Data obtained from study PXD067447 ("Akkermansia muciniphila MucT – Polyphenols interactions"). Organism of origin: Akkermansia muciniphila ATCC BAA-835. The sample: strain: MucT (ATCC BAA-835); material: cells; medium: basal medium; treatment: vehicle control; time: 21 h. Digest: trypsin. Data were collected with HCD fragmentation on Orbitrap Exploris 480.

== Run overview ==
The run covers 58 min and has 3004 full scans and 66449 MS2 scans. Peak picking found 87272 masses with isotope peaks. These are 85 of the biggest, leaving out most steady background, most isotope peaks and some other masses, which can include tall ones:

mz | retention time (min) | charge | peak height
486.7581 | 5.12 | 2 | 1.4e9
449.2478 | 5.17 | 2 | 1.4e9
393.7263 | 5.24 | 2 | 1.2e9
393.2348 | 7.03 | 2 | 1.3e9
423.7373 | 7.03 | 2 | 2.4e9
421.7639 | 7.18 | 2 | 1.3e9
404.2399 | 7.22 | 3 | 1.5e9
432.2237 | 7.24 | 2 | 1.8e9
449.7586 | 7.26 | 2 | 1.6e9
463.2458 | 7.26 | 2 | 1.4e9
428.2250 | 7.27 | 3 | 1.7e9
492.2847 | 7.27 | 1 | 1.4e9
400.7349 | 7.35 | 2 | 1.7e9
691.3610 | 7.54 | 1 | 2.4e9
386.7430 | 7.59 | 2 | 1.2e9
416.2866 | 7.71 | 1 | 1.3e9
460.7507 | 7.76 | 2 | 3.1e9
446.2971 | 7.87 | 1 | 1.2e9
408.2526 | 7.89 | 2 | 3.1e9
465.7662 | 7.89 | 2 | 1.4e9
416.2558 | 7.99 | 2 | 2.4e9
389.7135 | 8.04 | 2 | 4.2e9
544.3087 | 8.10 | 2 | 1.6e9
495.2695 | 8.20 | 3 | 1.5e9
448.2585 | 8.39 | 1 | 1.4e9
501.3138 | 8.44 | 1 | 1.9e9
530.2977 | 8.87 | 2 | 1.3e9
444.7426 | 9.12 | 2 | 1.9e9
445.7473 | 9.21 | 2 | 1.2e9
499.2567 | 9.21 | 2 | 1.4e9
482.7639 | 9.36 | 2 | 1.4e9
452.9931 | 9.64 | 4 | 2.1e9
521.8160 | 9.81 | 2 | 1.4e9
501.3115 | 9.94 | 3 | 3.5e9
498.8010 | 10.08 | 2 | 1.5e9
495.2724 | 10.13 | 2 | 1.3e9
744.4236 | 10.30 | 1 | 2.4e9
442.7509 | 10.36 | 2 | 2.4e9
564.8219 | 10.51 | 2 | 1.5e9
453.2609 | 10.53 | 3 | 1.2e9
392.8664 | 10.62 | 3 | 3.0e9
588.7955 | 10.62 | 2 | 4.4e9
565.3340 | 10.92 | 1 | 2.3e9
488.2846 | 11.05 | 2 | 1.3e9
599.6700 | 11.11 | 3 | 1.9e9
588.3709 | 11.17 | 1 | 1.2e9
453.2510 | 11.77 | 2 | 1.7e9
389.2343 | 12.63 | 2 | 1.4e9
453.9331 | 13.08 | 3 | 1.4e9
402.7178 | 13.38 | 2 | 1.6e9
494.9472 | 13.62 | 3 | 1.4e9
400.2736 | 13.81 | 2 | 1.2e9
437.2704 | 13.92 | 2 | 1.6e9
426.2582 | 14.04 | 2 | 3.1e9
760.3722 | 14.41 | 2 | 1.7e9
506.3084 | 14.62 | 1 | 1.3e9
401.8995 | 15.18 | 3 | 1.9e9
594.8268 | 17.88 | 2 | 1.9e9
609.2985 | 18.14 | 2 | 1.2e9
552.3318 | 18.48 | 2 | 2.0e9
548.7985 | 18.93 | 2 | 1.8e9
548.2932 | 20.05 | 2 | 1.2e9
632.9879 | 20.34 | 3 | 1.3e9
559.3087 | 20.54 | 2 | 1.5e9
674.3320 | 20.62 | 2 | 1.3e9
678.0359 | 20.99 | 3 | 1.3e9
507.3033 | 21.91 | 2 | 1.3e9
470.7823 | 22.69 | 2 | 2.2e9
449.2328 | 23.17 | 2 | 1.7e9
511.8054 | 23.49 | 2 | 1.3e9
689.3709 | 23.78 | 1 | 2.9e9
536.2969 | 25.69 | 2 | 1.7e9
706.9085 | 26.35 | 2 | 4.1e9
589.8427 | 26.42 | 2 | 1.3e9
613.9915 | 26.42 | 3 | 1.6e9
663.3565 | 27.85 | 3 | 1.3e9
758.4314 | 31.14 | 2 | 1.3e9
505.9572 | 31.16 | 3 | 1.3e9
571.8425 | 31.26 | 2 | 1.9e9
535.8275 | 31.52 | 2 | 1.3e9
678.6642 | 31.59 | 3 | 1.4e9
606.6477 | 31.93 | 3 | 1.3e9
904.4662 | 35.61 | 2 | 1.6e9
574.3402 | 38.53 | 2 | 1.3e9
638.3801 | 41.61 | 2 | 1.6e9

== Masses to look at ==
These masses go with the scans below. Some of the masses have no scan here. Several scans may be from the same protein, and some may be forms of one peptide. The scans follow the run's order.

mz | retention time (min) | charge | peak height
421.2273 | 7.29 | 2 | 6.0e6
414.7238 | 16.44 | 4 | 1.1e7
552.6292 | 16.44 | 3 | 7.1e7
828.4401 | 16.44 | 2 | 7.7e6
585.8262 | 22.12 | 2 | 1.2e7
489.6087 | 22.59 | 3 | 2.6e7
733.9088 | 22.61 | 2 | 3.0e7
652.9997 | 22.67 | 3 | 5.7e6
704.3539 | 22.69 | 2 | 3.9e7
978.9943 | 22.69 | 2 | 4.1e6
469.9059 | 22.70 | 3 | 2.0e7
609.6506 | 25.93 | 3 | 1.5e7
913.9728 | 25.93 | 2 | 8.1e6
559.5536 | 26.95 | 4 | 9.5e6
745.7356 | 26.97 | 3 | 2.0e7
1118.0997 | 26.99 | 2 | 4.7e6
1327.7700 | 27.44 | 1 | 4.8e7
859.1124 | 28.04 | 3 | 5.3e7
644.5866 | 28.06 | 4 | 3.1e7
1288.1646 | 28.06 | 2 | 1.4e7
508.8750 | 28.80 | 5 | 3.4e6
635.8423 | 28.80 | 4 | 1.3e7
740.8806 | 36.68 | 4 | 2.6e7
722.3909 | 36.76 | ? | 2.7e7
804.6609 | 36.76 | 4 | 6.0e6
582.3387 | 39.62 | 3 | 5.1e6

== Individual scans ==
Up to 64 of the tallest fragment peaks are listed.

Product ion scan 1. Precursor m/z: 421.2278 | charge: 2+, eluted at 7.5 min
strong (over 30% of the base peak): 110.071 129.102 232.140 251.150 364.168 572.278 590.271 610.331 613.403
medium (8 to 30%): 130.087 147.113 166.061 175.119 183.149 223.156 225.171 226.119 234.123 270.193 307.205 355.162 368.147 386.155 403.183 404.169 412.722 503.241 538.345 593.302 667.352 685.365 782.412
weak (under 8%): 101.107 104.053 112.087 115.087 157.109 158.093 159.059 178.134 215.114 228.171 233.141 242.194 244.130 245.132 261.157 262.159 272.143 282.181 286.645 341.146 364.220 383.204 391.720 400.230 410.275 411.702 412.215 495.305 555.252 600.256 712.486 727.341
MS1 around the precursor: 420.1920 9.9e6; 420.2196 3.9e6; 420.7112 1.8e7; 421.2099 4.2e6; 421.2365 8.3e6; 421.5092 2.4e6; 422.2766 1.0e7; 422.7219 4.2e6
Shortlist: unidentified
A peptide near this m/z would explain some peaks: RIPQDGR/2 at m/z 421.24, with 175.119 = y1, 232.140 = y2, 270.193 = b2, 495.305 = b4, 572.278 = y5, 610.331 = b5, 667.352 = b6, 685.365 = y6

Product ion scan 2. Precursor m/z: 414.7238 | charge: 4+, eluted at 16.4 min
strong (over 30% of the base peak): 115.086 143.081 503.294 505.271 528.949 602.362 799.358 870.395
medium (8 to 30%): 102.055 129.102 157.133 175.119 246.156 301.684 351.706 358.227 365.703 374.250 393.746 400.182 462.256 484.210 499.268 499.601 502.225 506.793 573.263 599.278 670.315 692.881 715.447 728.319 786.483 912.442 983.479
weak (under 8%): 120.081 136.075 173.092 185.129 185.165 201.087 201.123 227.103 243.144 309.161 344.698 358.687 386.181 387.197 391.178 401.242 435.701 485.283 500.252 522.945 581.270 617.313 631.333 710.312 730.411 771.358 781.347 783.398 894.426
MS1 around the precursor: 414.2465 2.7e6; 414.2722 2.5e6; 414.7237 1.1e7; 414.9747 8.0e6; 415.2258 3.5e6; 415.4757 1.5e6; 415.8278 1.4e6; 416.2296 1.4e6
Shortlist:
1. AAETRDPEALVEKAR - near certain
From: Sel1 domain protein repeat-containing protein (Amuc_2163, B2UPU2)
Marked peaks: 175.119 = y1, 246.156 = y2, 374.250 = y3, 503.294 = y4, 602.362 = y5, 301.684 = y5 2+, 715.447 = y6, 358.227 = y6 2+, 786.483 = y7, 393.746 = y7 2+, 506.793 = y9 2+, 692.881 = y12 2+, 462.256 = y12 3+, 505.271 = y13 3+, 528.949 = y14 3+, 143.081 = b2, 870.395 = b8, 435.701 = b8 2+, 485.283 = y4-H2O, 243.144 = y4-H2O 2+, 115.086 = a2, 157.133 = int. AL-CO, 173.092 = int. AE-CO, 185.129 = int. AL, 201.087 = int. AE, 227.103 = int. PE, 387.197 = int. ETR, 502.225 = int. ETRD, 102.055 = immonium E

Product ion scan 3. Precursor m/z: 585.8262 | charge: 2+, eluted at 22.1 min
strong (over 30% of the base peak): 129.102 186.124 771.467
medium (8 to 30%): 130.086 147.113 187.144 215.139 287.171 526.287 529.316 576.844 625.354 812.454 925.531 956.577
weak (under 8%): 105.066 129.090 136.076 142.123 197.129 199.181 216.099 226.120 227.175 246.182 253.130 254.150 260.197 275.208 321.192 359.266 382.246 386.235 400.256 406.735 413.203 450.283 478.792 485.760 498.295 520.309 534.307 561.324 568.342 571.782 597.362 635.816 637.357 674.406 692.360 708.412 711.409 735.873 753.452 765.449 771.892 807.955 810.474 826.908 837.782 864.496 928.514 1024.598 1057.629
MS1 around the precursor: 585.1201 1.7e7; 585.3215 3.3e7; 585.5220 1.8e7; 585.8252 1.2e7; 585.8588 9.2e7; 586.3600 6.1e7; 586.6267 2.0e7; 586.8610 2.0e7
Shortlist:
1. ELYKDYVLK - very likely
From: Sel1 domain protein repeat-containing protein (Amuc_2163, B2UPU2)
Marked peaks: 147.113 = y1, 260.197 = y2, 359.266 = y3, 637.357 = y5, 765.449 = y6, 928.514 = y7, 129.102 = y1-H2O, 130.086 = y1-NH3, 215.139 = a2, 136.076 = immonium Y
Probably mixed in: LTGKPLSDLVK/2 at m/z 585.86, with 246.182 = y2, 400.256 = b4, 561.324 = y5, 674.406 = y6, 771.467 = y7, 812.454 = b8, 925.531 = b9, 956.577 = y9, 1024.598 = b10, 1057.629 = y10

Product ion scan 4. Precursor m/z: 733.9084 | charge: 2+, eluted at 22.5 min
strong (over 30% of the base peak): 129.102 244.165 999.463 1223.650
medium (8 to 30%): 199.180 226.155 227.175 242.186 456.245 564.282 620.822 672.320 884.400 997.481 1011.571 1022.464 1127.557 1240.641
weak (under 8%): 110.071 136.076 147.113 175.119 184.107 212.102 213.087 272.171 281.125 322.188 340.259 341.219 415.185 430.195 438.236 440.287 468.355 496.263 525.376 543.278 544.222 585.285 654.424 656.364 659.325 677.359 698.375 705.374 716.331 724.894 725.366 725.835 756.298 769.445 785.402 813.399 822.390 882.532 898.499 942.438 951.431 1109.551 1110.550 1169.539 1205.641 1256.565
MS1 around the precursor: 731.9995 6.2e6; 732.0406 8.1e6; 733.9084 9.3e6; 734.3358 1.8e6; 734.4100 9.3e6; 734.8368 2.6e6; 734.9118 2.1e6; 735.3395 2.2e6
Shortlist:
1. LLIKGEDLEPDPK - near certain
From: Sel1 domain protein repeat-containing protein (Amuc_2163, B2UPU2)
Marked peaks: 147.113 = y1, 244.165 = y2, 456.245 = y4, 585.285 = y5, 698.375 = y6, 813.399 = y7, 942.438 = y8, 999.463 = y9, 1127.557 = y10, 564.282 = y10 2+, 1240.641 = y11, 620.822 = y11 2+, 677.359 = y12 2+, 227.175 = b2, 340.259 = b3, 468.355 = b4, 525.376 = b5, 654.424 = b6, 769.445 = b7, 882.532 = b8, 1011.571 = b9, 1223.650 = b11, 129.102 = y1-H2O, 226.155 = y2-H2O, 438.236 = y4-H2O, 1109.551 = y10-H2O, 1205.641 = b11-H2O, 199.180 = a2, 213.087 = int. PD, 242.186 = int. IK, 415.185 = int. GEDL, 430.195 = int. KGED

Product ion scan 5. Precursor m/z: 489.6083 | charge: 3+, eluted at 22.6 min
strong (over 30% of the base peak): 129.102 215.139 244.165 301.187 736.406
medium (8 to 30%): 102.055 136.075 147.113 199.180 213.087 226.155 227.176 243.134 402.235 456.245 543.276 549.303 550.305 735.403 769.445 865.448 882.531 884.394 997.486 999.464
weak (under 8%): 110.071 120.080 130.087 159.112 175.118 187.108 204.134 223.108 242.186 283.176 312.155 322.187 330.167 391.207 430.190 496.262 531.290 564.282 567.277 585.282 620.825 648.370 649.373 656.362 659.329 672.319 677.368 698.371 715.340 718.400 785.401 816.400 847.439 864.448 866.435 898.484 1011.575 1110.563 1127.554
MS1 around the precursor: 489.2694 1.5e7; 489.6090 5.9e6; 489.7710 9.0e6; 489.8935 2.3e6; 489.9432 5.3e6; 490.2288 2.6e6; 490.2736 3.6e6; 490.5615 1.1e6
The same neutral mass as scan 4, in a different charge state and at about the same time. The peaks in common include scan 4's y4, y5, y6, y9, y10, y10 2+, y11 2+ and y12 2+.
Shortlist:
1. LLIKGEDLEPDPK - near certain
From: Sel1 domain protein repeat-containing protein (Amuc_2163, B2UPU2)
Marked peaks: 147.113 = y1, 244.165 = y2, 456.245 = y4, 585.282 = y5, 698.371 = y6, 999.464 = y9, 1127.554 = y10, 564.282 = y10 2+, 620.825 = y11 2+, 677.368 = y12 2+, 227.176 = b2, 769.445 = b7, 882.531 = b8, 1011.575 = b9, 129.102 = y1-H2O, 130.087 = y1-NH3, 226.155 = y2-H2O, 567.277 = y5-H2O, 199.180 = a2, 430.190 = int. KGED, 102.055 = immonium E
Probably mixed in: LESVFTPGK/2 at m/z 489.27, with 204.134 = y2, 243.134 = b2, 301.187 = y3, 330.167 = b3, 402.235 = y4, 549.303 = y5, 648.370 = y6, 735.403 = y7, 864.448 = y8

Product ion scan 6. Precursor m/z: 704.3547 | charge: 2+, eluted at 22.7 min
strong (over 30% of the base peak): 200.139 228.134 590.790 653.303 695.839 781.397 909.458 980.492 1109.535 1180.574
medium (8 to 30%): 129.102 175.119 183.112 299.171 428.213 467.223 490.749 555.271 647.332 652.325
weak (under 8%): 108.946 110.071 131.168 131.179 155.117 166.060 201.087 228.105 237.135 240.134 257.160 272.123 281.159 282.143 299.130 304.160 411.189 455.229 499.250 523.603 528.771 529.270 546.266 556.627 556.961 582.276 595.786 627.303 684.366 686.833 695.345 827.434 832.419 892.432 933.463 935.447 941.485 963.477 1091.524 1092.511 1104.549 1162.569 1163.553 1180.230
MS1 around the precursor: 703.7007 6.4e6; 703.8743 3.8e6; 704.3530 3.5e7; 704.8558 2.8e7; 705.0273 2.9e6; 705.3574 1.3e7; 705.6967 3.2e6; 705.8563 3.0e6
Shortlist:
1. NLAEAQKWYER - near certain
From: Sel1 domain protein repeat-containing protein (Amuc_2163, B2UPU2)
Marked peaks: 175.119 = y1, 304.160 = y2, 467.223 = y3, 653.303 = y4, 781.397 = y5, 909.458 = y6, 455.229 = y6 2+, 980.492 = y7, 490.749 = y7 2+, 1109.535 = y8, 555.271 = y8 2+, 1180.574 = y9, 590.790 = y9 2+, 647.332 = y10 2+, 228.134 = b2, 299.171 = b3, 428.213 = b4, 499.250 = b5, 627.303 = b6, 941.485 = b8, 1104.549 = b9, 892.432 = y6-NH3, 1091.524 = y8-H2O, 1092.511 = y8-NH3, 546.266 = y8-H2O 2+, 1162.569 = y9-H2O, 1163.553 = y9-NH3, 582.276 = y9-NH3 2+, 281.159 = b3-H2O, 282.143 = b3-NH3, 411.189 = b4-NH3, 200.139 = a2, 695.345 = precursor-H2O 2+, 695.839 = precursor-NH3 2+, 201.087 = int. AE, 257.160 = int. QK, 272.123 = int. AEA

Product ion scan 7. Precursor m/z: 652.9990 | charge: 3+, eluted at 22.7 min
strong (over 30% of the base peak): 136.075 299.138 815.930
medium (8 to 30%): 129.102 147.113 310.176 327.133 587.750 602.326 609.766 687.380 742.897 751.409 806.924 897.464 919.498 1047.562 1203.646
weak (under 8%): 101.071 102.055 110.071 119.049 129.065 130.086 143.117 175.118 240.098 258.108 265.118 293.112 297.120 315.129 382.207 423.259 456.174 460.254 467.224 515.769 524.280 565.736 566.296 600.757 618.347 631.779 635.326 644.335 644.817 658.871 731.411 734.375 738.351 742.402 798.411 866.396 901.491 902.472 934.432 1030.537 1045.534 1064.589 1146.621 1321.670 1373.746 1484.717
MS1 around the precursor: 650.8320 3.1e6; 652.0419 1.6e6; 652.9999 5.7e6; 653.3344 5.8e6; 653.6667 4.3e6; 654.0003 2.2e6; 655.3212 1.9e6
Shortlist:
1. YYEQGIGVQPNRELYK - near certain
From: Sel1 domain protein repeat-containing protein (Amuc_2163, B2UPU2)
Marked peaks: 147.113 = y1, 310.176 = y2, 423.259 = y3, 919.498 = y7, 460.254 = y7 2+, 1047.562 = y8, 524.280 = y8 2+, 1146.621 = y9, 1203.646 = y10, 602.326 = y10 2+, 658.871 = y11 2+, 1373.746 = y12, 687.380 = y12 2+, 751.409 = y13 2+, 815.930 = y14 2+, 897.464 = y15 2+, 327.133 = b2, 456.174 = b3, 129.102 = y1-H2O, 130.086 = y1-NH3, 901.491 = y7-H2O, 902.472 = y7-NH3, 1030.537 = y8-NH3, 515.769 = y8-NH3 2+, 742.402 = y13-H2O 2+, 742.897 = y13-NH3 2+, 806.924 = y14-H2O 2+, 299.138 = a2, 240.098 = int. EQ-H2O, 258.108 = int. EQ, 265.118 = int. YE-CO, 293.112 = int. YE, 297.120 = int. EQG-H2O, 315.129 = int. EQG, 382.207 = int. GVQP, 101.071 = immonium Q, 102.055 = immonium E, 136.075 = immonium Y

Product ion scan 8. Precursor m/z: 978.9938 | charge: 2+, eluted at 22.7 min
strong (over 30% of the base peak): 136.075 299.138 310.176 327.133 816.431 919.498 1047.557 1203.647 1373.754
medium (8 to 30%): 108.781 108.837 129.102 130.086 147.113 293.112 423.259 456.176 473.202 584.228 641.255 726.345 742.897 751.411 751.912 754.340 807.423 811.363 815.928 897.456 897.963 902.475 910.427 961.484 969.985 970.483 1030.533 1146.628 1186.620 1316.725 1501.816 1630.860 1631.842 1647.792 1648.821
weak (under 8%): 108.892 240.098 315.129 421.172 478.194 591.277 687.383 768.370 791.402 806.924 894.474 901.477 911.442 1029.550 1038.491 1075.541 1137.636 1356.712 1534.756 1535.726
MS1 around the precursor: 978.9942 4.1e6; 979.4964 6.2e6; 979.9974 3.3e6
The same neutral mass as scan 7, at another charge and at about the same time. Shared peaks include scan 7's y8, y9, y10, y12, y12 2+, y13 2+, y14 2+ and y15 2+.
Shortlist:
1. YYEQGIGVQPNRELYK - near certain
From: Sel1 domain protein repeat-containing protein (Amuc_2163, B2UPU2)
Marked peaks: 147.113 = y1, 310.176 = y2, 423.259 = y3, 919.498 = y7, 1047.557 = y8, 1146.628 = y9, 1203.647 = y10, 1316.725 = y11, 1373.754 = y12, 687.383 = y12 2+, 1501.816 = y13, 751.411 = y13 2+, 1630.860 = y14, 815.928 = y14 2+, 897.456 = y15 2+, 327.133 = b2, 456.176 = b3, 584.228 = b4, 641.255 = b5, 754.340 = b6, 811.363 = b7, 910.427 = b8, 1038.491 = b9, 1647.792 = b14, 129.102 = y1-H2O, 130.086 = y1-NH3, 901.477 = y7-H2O, 902.475 = y7-NH3, 1029.550 = y8-H2O, 1030.533 = y8-NH3, 1186.620 = y10-NH3, 1356.712 = y12-NH3, 742.897 = y13-NH3 2+, 806.924 = y14-H2O 2+, 807.423 = y14-NH3 2+, 299.138 = a2, 726.345 = a6, 969.985 = precursor-H2O 2+, 970.483 = precursor-NH3 2+, 293.112 = int. YE, 315.129 = int. EQG, 421.172 = int. YEQ, 478.194 = int. YEQG, 136.075 = immonium Y, 751.912 = y13 2+ isotope, 816.431 = y14 2+ isotope, 897.963 = y15 2+ isotope

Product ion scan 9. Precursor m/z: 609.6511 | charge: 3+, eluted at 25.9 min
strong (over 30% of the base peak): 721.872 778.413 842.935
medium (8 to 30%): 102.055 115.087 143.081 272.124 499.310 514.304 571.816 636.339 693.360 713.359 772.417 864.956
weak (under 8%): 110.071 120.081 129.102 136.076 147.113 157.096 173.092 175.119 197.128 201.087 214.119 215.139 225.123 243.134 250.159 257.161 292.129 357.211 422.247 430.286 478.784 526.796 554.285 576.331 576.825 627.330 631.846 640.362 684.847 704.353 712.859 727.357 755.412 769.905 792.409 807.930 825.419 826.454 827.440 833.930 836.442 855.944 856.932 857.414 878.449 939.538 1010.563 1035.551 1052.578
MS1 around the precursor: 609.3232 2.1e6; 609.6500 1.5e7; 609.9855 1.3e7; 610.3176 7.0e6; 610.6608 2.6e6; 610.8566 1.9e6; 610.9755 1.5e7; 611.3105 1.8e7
Shortlist:
1. AAELGNEDALANVERVR - near certain
From: Sel1 domain protein repeat-containing protein (Amuc_2163, B2UPU2)
Marked peaks: 175.119 = y1, 430.286 = y3, 422.247 = y7 2+, 478.784 = y8 2+, 514.304 = y9 2+, 571.816 = y10 2+, 636.339 = y11 2+, 693.360 = y12 2+, 721.872 = y13 2+, 778.413 = y14 2+, 842.935 = y15 2+, 878.449 = y16 2+, 143.081 = b2, 272.124 = b3, 257.161 = y2-NH3, 755.412 = y6-NH3, 826.454 = y7-NH3, 939.538 = y8-NH3, 627.330 = y11-H2O 2+, 684.847 = y12-NH3 2+, 712.859 = y13-H2O 2+, 713.359 = y13-NH3 2+, 769.905 = y14-NH3 2+, 833.930 = y15-H2O 2+, 115.087 = a2, 173.092 = int. AE-CO, 201.087 = int. AE, 214.119 = int. NV, 215.139 = int. EL-CO, 225.123 = int. EL-H2O, 243.134 = int. EL, 102.055 = immonium E

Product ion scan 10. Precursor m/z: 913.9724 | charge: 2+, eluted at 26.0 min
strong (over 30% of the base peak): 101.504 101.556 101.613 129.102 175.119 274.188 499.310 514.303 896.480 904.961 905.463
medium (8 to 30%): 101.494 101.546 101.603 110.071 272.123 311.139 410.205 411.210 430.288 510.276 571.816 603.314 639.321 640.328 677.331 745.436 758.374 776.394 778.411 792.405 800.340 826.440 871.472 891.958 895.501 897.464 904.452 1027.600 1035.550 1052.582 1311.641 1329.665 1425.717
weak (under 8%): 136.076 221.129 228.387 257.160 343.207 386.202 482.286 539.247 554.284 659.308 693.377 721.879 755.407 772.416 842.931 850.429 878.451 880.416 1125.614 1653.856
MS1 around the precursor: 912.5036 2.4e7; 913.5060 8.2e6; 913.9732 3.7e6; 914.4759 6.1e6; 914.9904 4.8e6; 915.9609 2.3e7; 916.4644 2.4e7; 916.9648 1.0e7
Same neutral mass as scan 9, at another charge and at about the same time. The peaks in common include that scan's b3, y1, y3, y9 2+, y10 2+, y14 2+, y15 2+ and y16 2+.
Shortlist:
1. AAELGNEDALANVERVR - near certain
From: Sel1 domain protein repeat-containing protein (Amuc_2163, B2UPU2)
Marked peaks: 175.119 = y1, 274.188 = y2, 430.288 = y3, 1027.600 = y9, 514.303 = y9 2+, 571.816 = y10 2+, 778.411 = y14 2+, 842.931 = y15 2+, 878.451 = y16 2+, 272.123 = b3, 800.340 = b8, 257.160 = y2-NH3, 755.407 = y6-NH3, 1425.717 = y13-NH3, 539.247 = b6-NH3, 904.961 = precursor-H2O 2+, 905.463 = precursor-NH3 2+

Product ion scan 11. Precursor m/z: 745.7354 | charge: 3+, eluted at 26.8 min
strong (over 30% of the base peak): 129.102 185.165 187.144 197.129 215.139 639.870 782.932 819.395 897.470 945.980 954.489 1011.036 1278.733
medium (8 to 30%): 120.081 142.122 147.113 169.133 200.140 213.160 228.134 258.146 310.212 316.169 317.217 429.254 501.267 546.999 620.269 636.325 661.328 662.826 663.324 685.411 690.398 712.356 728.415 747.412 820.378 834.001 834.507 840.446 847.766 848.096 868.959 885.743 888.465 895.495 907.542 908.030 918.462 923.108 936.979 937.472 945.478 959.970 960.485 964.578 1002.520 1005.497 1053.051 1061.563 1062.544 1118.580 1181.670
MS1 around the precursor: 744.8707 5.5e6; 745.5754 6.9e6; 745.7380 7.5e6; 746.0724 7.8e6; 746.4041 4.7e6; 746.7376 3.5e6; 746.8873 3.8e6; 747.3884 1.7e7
Shortlist:
1. LTLNGGDANTPPWLRKPEQK - near certain
From: Sel1 domain protein repeat-containing protein (Amuc_2163, B2UPU2)
Marked peaks: 147.113 = y1, 501.267 = y4, 1181.670 = y9, 1278.733 = y10, 639.870 = y10 2+, 690.398 = y11 2+, 747.412 = y12 2+, 782.932 = y13 2+, 840.446 = y14 2+, 868.959 = y15 2+, 897.470 = y16 2+, 954.489 = y17 2+, 1011.036 = y18 2+, 1061.563 = y19 2+, 215.139 = b2, 129.102 = y1-H2O, 258.146 = y2-NH3, 888.465 = y16-H2O 2+, 945.478 = y17-H2O 2+, 945.980 = y17-NH3 2+, 1002.520 = y18-NH3 2+, 1053.051 = y19-NH3 2+, 197.129 = b2-H2O, 310.212 = b3-H2O, 187.144 = a2, 200.140 = int. LN-CO, 228.134 = int. LN

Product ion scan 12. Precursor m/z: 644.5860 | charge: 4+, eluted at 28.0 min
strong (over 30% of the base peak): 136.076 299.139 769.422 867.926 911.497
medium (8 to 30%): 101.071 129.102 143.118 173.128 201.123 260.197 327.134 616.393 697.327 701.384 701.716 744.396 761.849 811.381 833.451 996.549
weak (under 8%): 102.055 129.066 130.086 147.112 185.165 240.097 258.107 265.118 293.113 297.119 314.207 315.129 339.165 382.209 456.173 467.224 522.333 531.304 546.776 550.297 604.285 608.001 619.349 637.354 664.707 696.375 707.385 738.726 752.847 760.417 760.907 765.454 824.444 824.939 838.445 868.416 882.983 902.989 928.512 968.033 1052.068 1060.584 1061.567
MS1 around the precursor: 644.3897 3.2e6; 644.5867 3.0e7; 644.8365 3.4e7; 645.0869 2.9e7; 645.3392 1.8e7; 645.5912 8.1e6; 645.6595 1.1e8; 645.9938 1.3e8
Relative to scan 7, this peptide measures about 618.34 Da heavier. The peaks in common include that scan's b2, b3 and y1. Shifted by that mass, divided by the ion's charge: scan 7's y2 to 928.512 (y7 here), y7 2+ to 769.422 (y12 2+ here), y8 2+ to 833.451 (y13 2+ here), y10 2+ to 911.497 (y15 2+ here), y11 2+ to 968.033 (y16 2+ here).
Shortlist:
1. YYEQGIGVQPNRELYKDYVLK - near certain
From: Sel1 domain protein repeat-containing protein (Amuc_2163, B2UPU2)
Marked peaks: 147.112 = y1, 260.197 = y2, 522.333 = y4, 637.354 = y5, 765.454 = y6, 928.512 = y7, 769.422 = y12 2+, 833.451 = y13 2+, 882.983 = y14 2+, 911.497 = y15 2+, 608.001 = y15 3+, 968.033 = y16 2+, 996.549 = y17 2+, 664.707 = y17 3+, 1060.584 = y18 2+, 707.385 = y18 3+, 327.134 = b2, 456.173 = b3, 129.102 = y1-H2O, 130.086 = y1-NH3, 619.349 = y5-H2O, 760.417 = y12-H2O 2+, 760.907 = y12-NH3 2+, 824.444 = y13-H2O 2+, 824.939 = y13-NH3 2+, 902.989 = y15-NH3 2+, 1052.068 = y18-NH3 2+, 299.139 = a2, 240.097 = int. EQ-H2O, 258.107 = int. EQ, 265.118 = int. YE-CO, 293.113 = int. YE, 297.119 = int. EQG-H2O, 315.129 = int. EQG, 382.209 = int. GVQP, 101.071 = immonium Q, 102.055 = immonium E, 136.076 = immonium Y

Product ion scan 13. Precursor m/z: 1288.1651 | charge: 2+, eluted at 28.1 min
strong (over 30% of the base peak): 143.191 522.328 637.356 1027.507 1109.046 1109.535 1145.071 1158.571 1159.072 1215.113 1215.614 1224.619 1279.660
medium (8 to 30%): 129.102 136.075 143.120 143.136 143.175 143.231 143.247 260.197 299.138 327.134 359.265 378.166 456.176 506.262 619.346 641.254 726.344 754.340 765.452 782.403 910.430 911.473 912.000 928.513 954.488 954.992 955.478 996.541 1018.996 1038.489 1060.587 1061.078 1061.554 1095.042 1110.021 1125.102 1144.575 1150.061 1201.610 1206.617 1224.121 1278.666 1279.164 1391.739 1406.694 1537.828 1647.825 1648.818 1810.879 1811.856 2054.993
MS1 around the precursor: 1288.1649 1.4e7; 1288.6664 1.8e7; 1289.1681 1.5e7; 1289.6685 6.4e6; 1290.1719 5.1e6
The same neutral mass as scan 12, in a different charge state and at about the same time. The peaks in common include that scan's b3, y2, y4, y5, y6, y7, y17 2+ and y18 2+.
Shortlist:
1. YYEQGIGVQPNRELYKDYVLK - near certain
From: Sel1 domain protein repeat-containing protein (Amuc_2163, B2UPU2)
Marked peaks: 260.197 = y2, 359.265 = y3, 522.328 = y4, 637.356 = y5, 765.452 = y6, 928.513 = y7, 1537.828 = y12, 996.541 = y17 2+, 1060.587 = y18 2+, 1125.102 = y19 2+, 1206.617 = y20 2+, 327.134 = b2, 456.176 = b3, 641.254 = b5, 754.340 = b6, 910.430 = b8, 1038.489 = b9, 1647.825 = b14, 1810.879 = b15, 1027.507 = b17 2+, 1109.046 = b18 2+, 1158.571 = b19 2+, 1215.113 = b20 2+, 129.102 = y1-H2O, 619.346 = y5-H2O, 1018.996 = b17-NH3 2+, 1150.061 = b19-NH3 2+, 299.138 = a2, 726.344 = a6, 1279.164 = precursor-H2O 2+, 1279.660 = precursor-NH3 2+, 378.166 = int. DYV, 506.262 = int. KDYV, 136.075 = immonium Y, 1159.072 = b19 2+ isotope, 1215.614 = b20 2+ isotope, 1648.818 = b14 isotope

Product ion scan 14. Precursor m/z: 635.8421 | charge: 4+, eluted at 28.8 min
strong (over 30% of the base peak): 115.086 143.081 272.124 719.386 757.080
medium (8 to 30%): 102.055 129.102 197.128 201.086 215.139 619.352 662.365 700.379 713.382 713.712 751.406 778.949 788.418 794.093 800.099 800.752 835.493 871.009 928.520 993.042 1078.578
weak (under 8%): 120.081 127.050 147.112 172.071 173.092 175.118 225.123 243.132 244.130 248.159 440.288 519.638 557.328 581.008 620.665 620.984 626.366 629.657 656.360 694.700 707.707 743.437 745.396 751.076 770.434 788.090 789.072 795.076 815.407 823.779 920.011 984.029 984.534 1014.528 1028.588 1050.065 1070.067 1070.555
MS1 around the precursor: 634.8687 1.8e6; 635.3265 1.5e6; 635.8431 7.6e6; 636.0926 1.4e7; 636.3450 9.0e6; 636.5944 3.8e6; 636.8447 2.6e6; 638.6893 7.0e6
Relative to scan 9, this peptide measures about 713.41 Da heavier. The peaks in common include that scan's b2 and b3. Shifted by that mass, divided by the ion's charge: scan 9's y7 2+ to 778.949 (y13 2+ here), y8 2+ to 835.493 (y14 2+ here), y9 2+ to 871.009 (y15 2+ here), y10 2+ to 928.520 (y16 2+ here), y11 2+ to 993.042 (y17 2+ here).
Shortlist:
1. AAELGNEDALANVERVREKLNTK - near certain
From: Sel1 domain protein repeat-containing protein (Amuc_2163, B2UPU2)
Marked peaks: 147.112 = y1, 248.159 = y2, 743.437 = y12 2+, 778.949 = y13 2+, 519.638 = y13 3+, 835.493 = y14 2+, 557.328 = y14 3+, 871.009 = y15 2+, 581.008 = y15 3+, 928.520 = y16 2+, 619.352 = y16 3+, 993.042 = y17 2+, 662.365 = y17 3+, 1050.065 = y18 2+, 700.379 = y18 3+, 1078.578 = y19 2+, 719.386 = y19 3+, 757.080 = y20 3+, 800.099 = y21 3+, 823.779 = y22 3+, 143.081 = b2, 272.124 = b3, 129.102 = y1-H2O, 173.092 = y3-NH3 2+, 770.434 = y13-NH3 2+, 920.011 = y16-NH3 2+, 984.029 = y17-H2O 2+, 984.534 = y17-NH3 2+, 1070.067 = y19-NH3 2+, 115.086 = a2, 244.130 = a3, 172.071 = int. GN, 201.086 = int. AE, 215.139 = int. EL-CO, 225.123 = int. EL-H2O, 243.132 = int. EL, 102.055 = immonium E

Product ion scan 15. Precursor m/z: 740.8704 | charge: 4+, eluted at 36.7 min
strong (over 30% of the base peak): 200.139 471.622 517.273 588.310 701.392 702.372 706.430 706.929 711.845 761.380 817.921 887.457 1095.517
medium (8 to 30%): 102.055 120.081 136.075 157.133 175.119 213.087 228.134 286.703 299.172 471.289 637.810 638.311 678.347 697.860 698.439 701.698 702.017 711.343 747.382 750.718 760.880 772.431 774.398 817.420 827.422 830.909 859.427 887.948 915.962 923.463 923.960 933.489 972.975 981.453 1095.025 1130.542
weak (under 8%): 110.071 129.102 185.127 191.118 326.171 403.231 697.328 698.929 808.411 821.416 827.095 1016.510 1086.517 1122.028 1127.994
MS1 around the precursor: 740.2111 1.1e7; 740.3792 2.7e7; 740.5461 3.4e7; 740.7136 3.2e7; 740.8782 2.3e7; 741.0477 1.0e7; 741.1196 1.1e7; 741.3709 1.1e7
Relative to scan 6, this peptide measures about 1552.76 Da heavier. The peaks in common include that scan's b2, b3 and y1.
Shortlist:
1. NLAEAQKWYERAAELGNEDALANVER - near certain
From: Sel1 domain protein repeat-containing protein (Amuc_2163, B2UPU2)
Marked peaks: 175.119 = y1, 403.231 = y3, 517.273 = y4, 588.310 = y5, 701.392 = y6, 772.431 = y7, 887.457 = y8, 1016.510 = y9, 1130.542 = y10, 821.416 = y21 3+, 228.134 = b2, 299.172 = b3, 830.909 = b14 2+, 915.962 = b16 2+, 972.975 = b17 2+, 1095.025 = b19 2+, 923.463 = b8-H2O, 1122.028 = b20-NH3 2+, 200.139 = a2, 102.055 = immonium E, 136.075 = immonium Y, 1095.517 = b19 2+ isotope

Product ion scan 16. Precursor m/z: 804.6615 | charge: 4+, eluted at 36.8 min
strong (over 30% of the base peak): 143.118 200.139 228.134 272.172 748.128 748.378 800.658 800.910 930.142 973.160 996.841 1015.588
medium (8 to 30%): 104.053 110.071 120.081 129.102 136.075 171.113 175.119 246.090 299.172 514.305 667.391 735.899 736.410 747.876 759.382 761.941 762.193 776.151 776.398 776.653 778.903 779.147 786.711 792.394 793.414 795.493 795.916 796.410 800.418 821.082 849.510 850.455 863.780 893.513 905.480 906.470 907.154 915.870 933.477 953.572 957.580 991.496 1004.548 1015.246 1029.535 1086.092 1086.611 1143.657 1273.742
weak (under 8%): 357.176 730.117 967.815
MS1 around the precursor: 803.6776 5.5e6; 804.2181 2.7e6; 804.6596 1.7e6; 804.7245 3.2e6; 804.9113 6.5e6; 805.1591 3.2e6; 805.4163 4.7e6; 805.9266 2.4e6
Relative to scan 15, this peptide measures about 255.16 Da heavier. Shared peaks include that scan's b2, b3 and y1. Moved by the same mass, divided by the ion's charge: scan 15's y21 3+ to 906.470 (y23 3+ here).
Shortlist:
1. NLAEAQKWYERAAELGNEDALANVERVR - very likely
From: Sel1 domain protein repeat-containing protein (Amuc_2163, B2UPU2)
Marked peaks: 175.119 = y1, 514.305 = y9 2+, 821.082 = y21 3+, 863.780 = y22 3+, 906.470 = y23 3+, 930.142 = y24 3+, 973.160 = y25 3+, 730.117 = y25 4+, 996.841 = y26 3+, 747.876 = y26 4+, 776.151 = y27 4+, 228.134 = b2, 299.172 = b3, 200.139 = a2, 136.075 = immonium Y, 748.128 = y26 4+ isotope, 748.378 = y26 4+ 2nd isotope, 776.398 = y27 4+ isotope, 776.653 = y27 4+ 2nd isotope

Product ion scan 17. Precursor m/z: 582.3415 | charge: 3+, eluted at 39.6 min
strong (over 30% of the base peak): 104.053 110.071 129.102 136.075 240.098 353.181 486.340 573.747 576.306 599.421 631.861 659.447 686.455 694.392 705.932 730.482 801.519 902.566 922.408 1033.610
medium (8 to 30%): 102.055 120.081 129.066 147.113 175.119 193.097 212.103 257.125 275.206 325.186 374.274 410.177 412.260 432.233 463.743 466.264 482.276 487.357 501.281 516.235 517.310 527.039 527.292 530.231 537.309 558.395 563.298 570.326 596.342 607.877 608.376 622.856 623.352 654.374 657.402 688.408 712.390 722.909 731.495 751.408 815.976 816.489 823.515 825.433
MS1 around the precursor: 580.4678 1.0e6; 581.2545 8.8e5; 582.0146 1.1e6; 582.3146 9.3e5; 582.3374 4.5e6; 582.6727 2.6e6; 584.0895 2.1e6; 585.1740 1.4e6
Shortlist:
1. QQLLASAMTAATALVKK - very likely
From: Sel1 domain protein repeat-containing protein (Amuc_2163, B2UPU2)
Marked peaks: 147.113 = y1, 275.206 = y2, 374.274 = y3, 487.357 = y4, 558.395 = y5, 659.447 = y6, 730.482 = y7, 801.519 = y8, 902.566 = y9, 1033.610 = y10, 517.310 = y10 2+, 596.342 = y12 2+, 631.861 = y13 2+, 688.408 = y14 2+, 257.125 = b2, 712.390 = b7, 129.102 = y1-H2O, 622.856 = y13-H2O 2+, 240.098 = b2-NH3, 353.181 = b3-NH3, 466.264 = b4-NH3, 537.309 = b5-NH3, 623.352 = b6-H2O, 694.392 = b7-H2O, 825.433 = b8-H2O, 104.053 = immonium M

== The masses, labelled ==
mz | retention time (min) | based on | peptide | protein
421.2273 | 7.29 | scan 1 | unlabelled | -
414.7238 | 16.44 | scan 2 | AAETRDPEALVEKAR | Sel1 domain protein repeat-containing protein (B2UPU2)
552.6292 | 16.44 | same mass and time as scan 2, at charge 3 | AAETRDPEALVEKAR | Sel1 domain protein repeat-containing protein (B2UPU2)
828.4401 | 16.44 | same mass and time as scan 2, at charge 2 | AAETRDPEALVEKAR | Sel1 domain protein repeat-containing protein (B2UPU2)
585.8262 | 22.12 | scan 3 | ELYKDYVLK | Sel1 domain protein repeat-containing protein (B2UPU2)
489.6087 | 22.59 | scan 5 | LLIKGEDLEPDPK | Sel1 domain protein repeat-containing protein (B2UPU2)
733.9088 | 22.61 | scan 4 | LLIKGEDLEPDPK | Sel1 domain protein repeat-containing protein (B2UPU2)
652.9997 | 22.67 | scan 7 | YYEQGIGVQPNRELYK | Sel1 domain protein repeat-containing protein (B2UPU2)
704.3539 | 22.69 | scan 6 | NLAEAQKWYER | Sel1 domain protein repeat-containing protein (B2UPU2)
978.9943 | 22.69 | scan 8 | YYEQGIGVQPNRELYK | Sel1 domain protein repeat-containing protein (B2UPU2)
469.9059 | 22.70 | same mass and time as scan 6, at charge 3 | NLAEAQKWYER | Sel1 domain protein repeat-containing protein (B2UPU2)
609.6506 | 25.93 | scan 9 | AAELGNEDALANVERVR | Sel1 domain protein repeat-containing protein (B2UPU2)
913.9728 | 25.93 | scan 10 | AAELGNEDALANVERVR | Sel1 domain protein repeat-containing protein (B2UPU2)
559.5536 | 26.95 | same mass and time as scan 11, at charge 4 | LTLNGGDANTPPWLRKPEQK | Sel1 domain protein repeat-containing protein (B2UPU2)
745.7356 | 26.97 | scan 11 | LTLNGGDANTPPWLRKPEQK | Sel1 domain protein repeat-containing protein (B2UPU2)
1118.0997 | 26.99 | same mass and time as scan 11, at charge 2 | LTLNGGDANTPPWLRKPEQK | Sel1 domain protein repeat-containing protein (B2UPU2)
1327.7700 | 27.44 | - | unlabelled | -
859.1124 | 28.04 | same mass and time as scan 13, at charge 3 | YYEQGIGVQPNRELYKDYVLK | Sel1 domain protein repeat-containing protein (B2UPU2)
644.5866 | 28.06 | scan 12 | YYEQGIGVQPNRELYKDYVLK | Sel1 domain protein repeat-containing protein (B2UPU2)
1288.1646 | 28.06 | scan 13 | YYEQGIGVQPNRELYKDYVLK | Sel1 domain protein repeat-containing protein (B2UPU2)
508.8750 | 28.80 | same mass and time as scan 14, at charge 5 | AAELGNEDALANVERVREKLNTK | Sel1 domain protein repeat-containing protein (B2UPU2)
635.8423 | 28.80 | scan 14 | AAELGNEDALANVERVREKLNTK | Sel1 domain protein repeat-containing protein (B2UPU2)
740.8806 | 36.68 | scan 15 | NLAEAQKWYERAAELGNEDALANVER | Sel1 domain protein repeat-containing protein (B2UPU2)
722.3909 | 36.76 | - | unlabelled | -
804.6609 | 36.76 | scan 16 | NLAEAQKWYERAAELGNEDALANVERVR | Sel1 domain protein repeat-containing protein (B2UPU2)
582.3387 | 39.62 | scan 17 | QQLLASAMTAATALVKK | Sel1 domain protein repeat-containing protein (B2UPU2)

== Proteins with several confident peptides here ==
- Scans 2, 3, 4, 5, 6, 7, 8, 9, 10, 11, 12, 13, 14, 15, 16 and 17: 12 peptides of Sel1 domain protein repeat-containing protein (Amuc_2163, B2UPU2). These scans cover residues 644-663, 736-752, 764-812 and 885-918 of its 920 residues.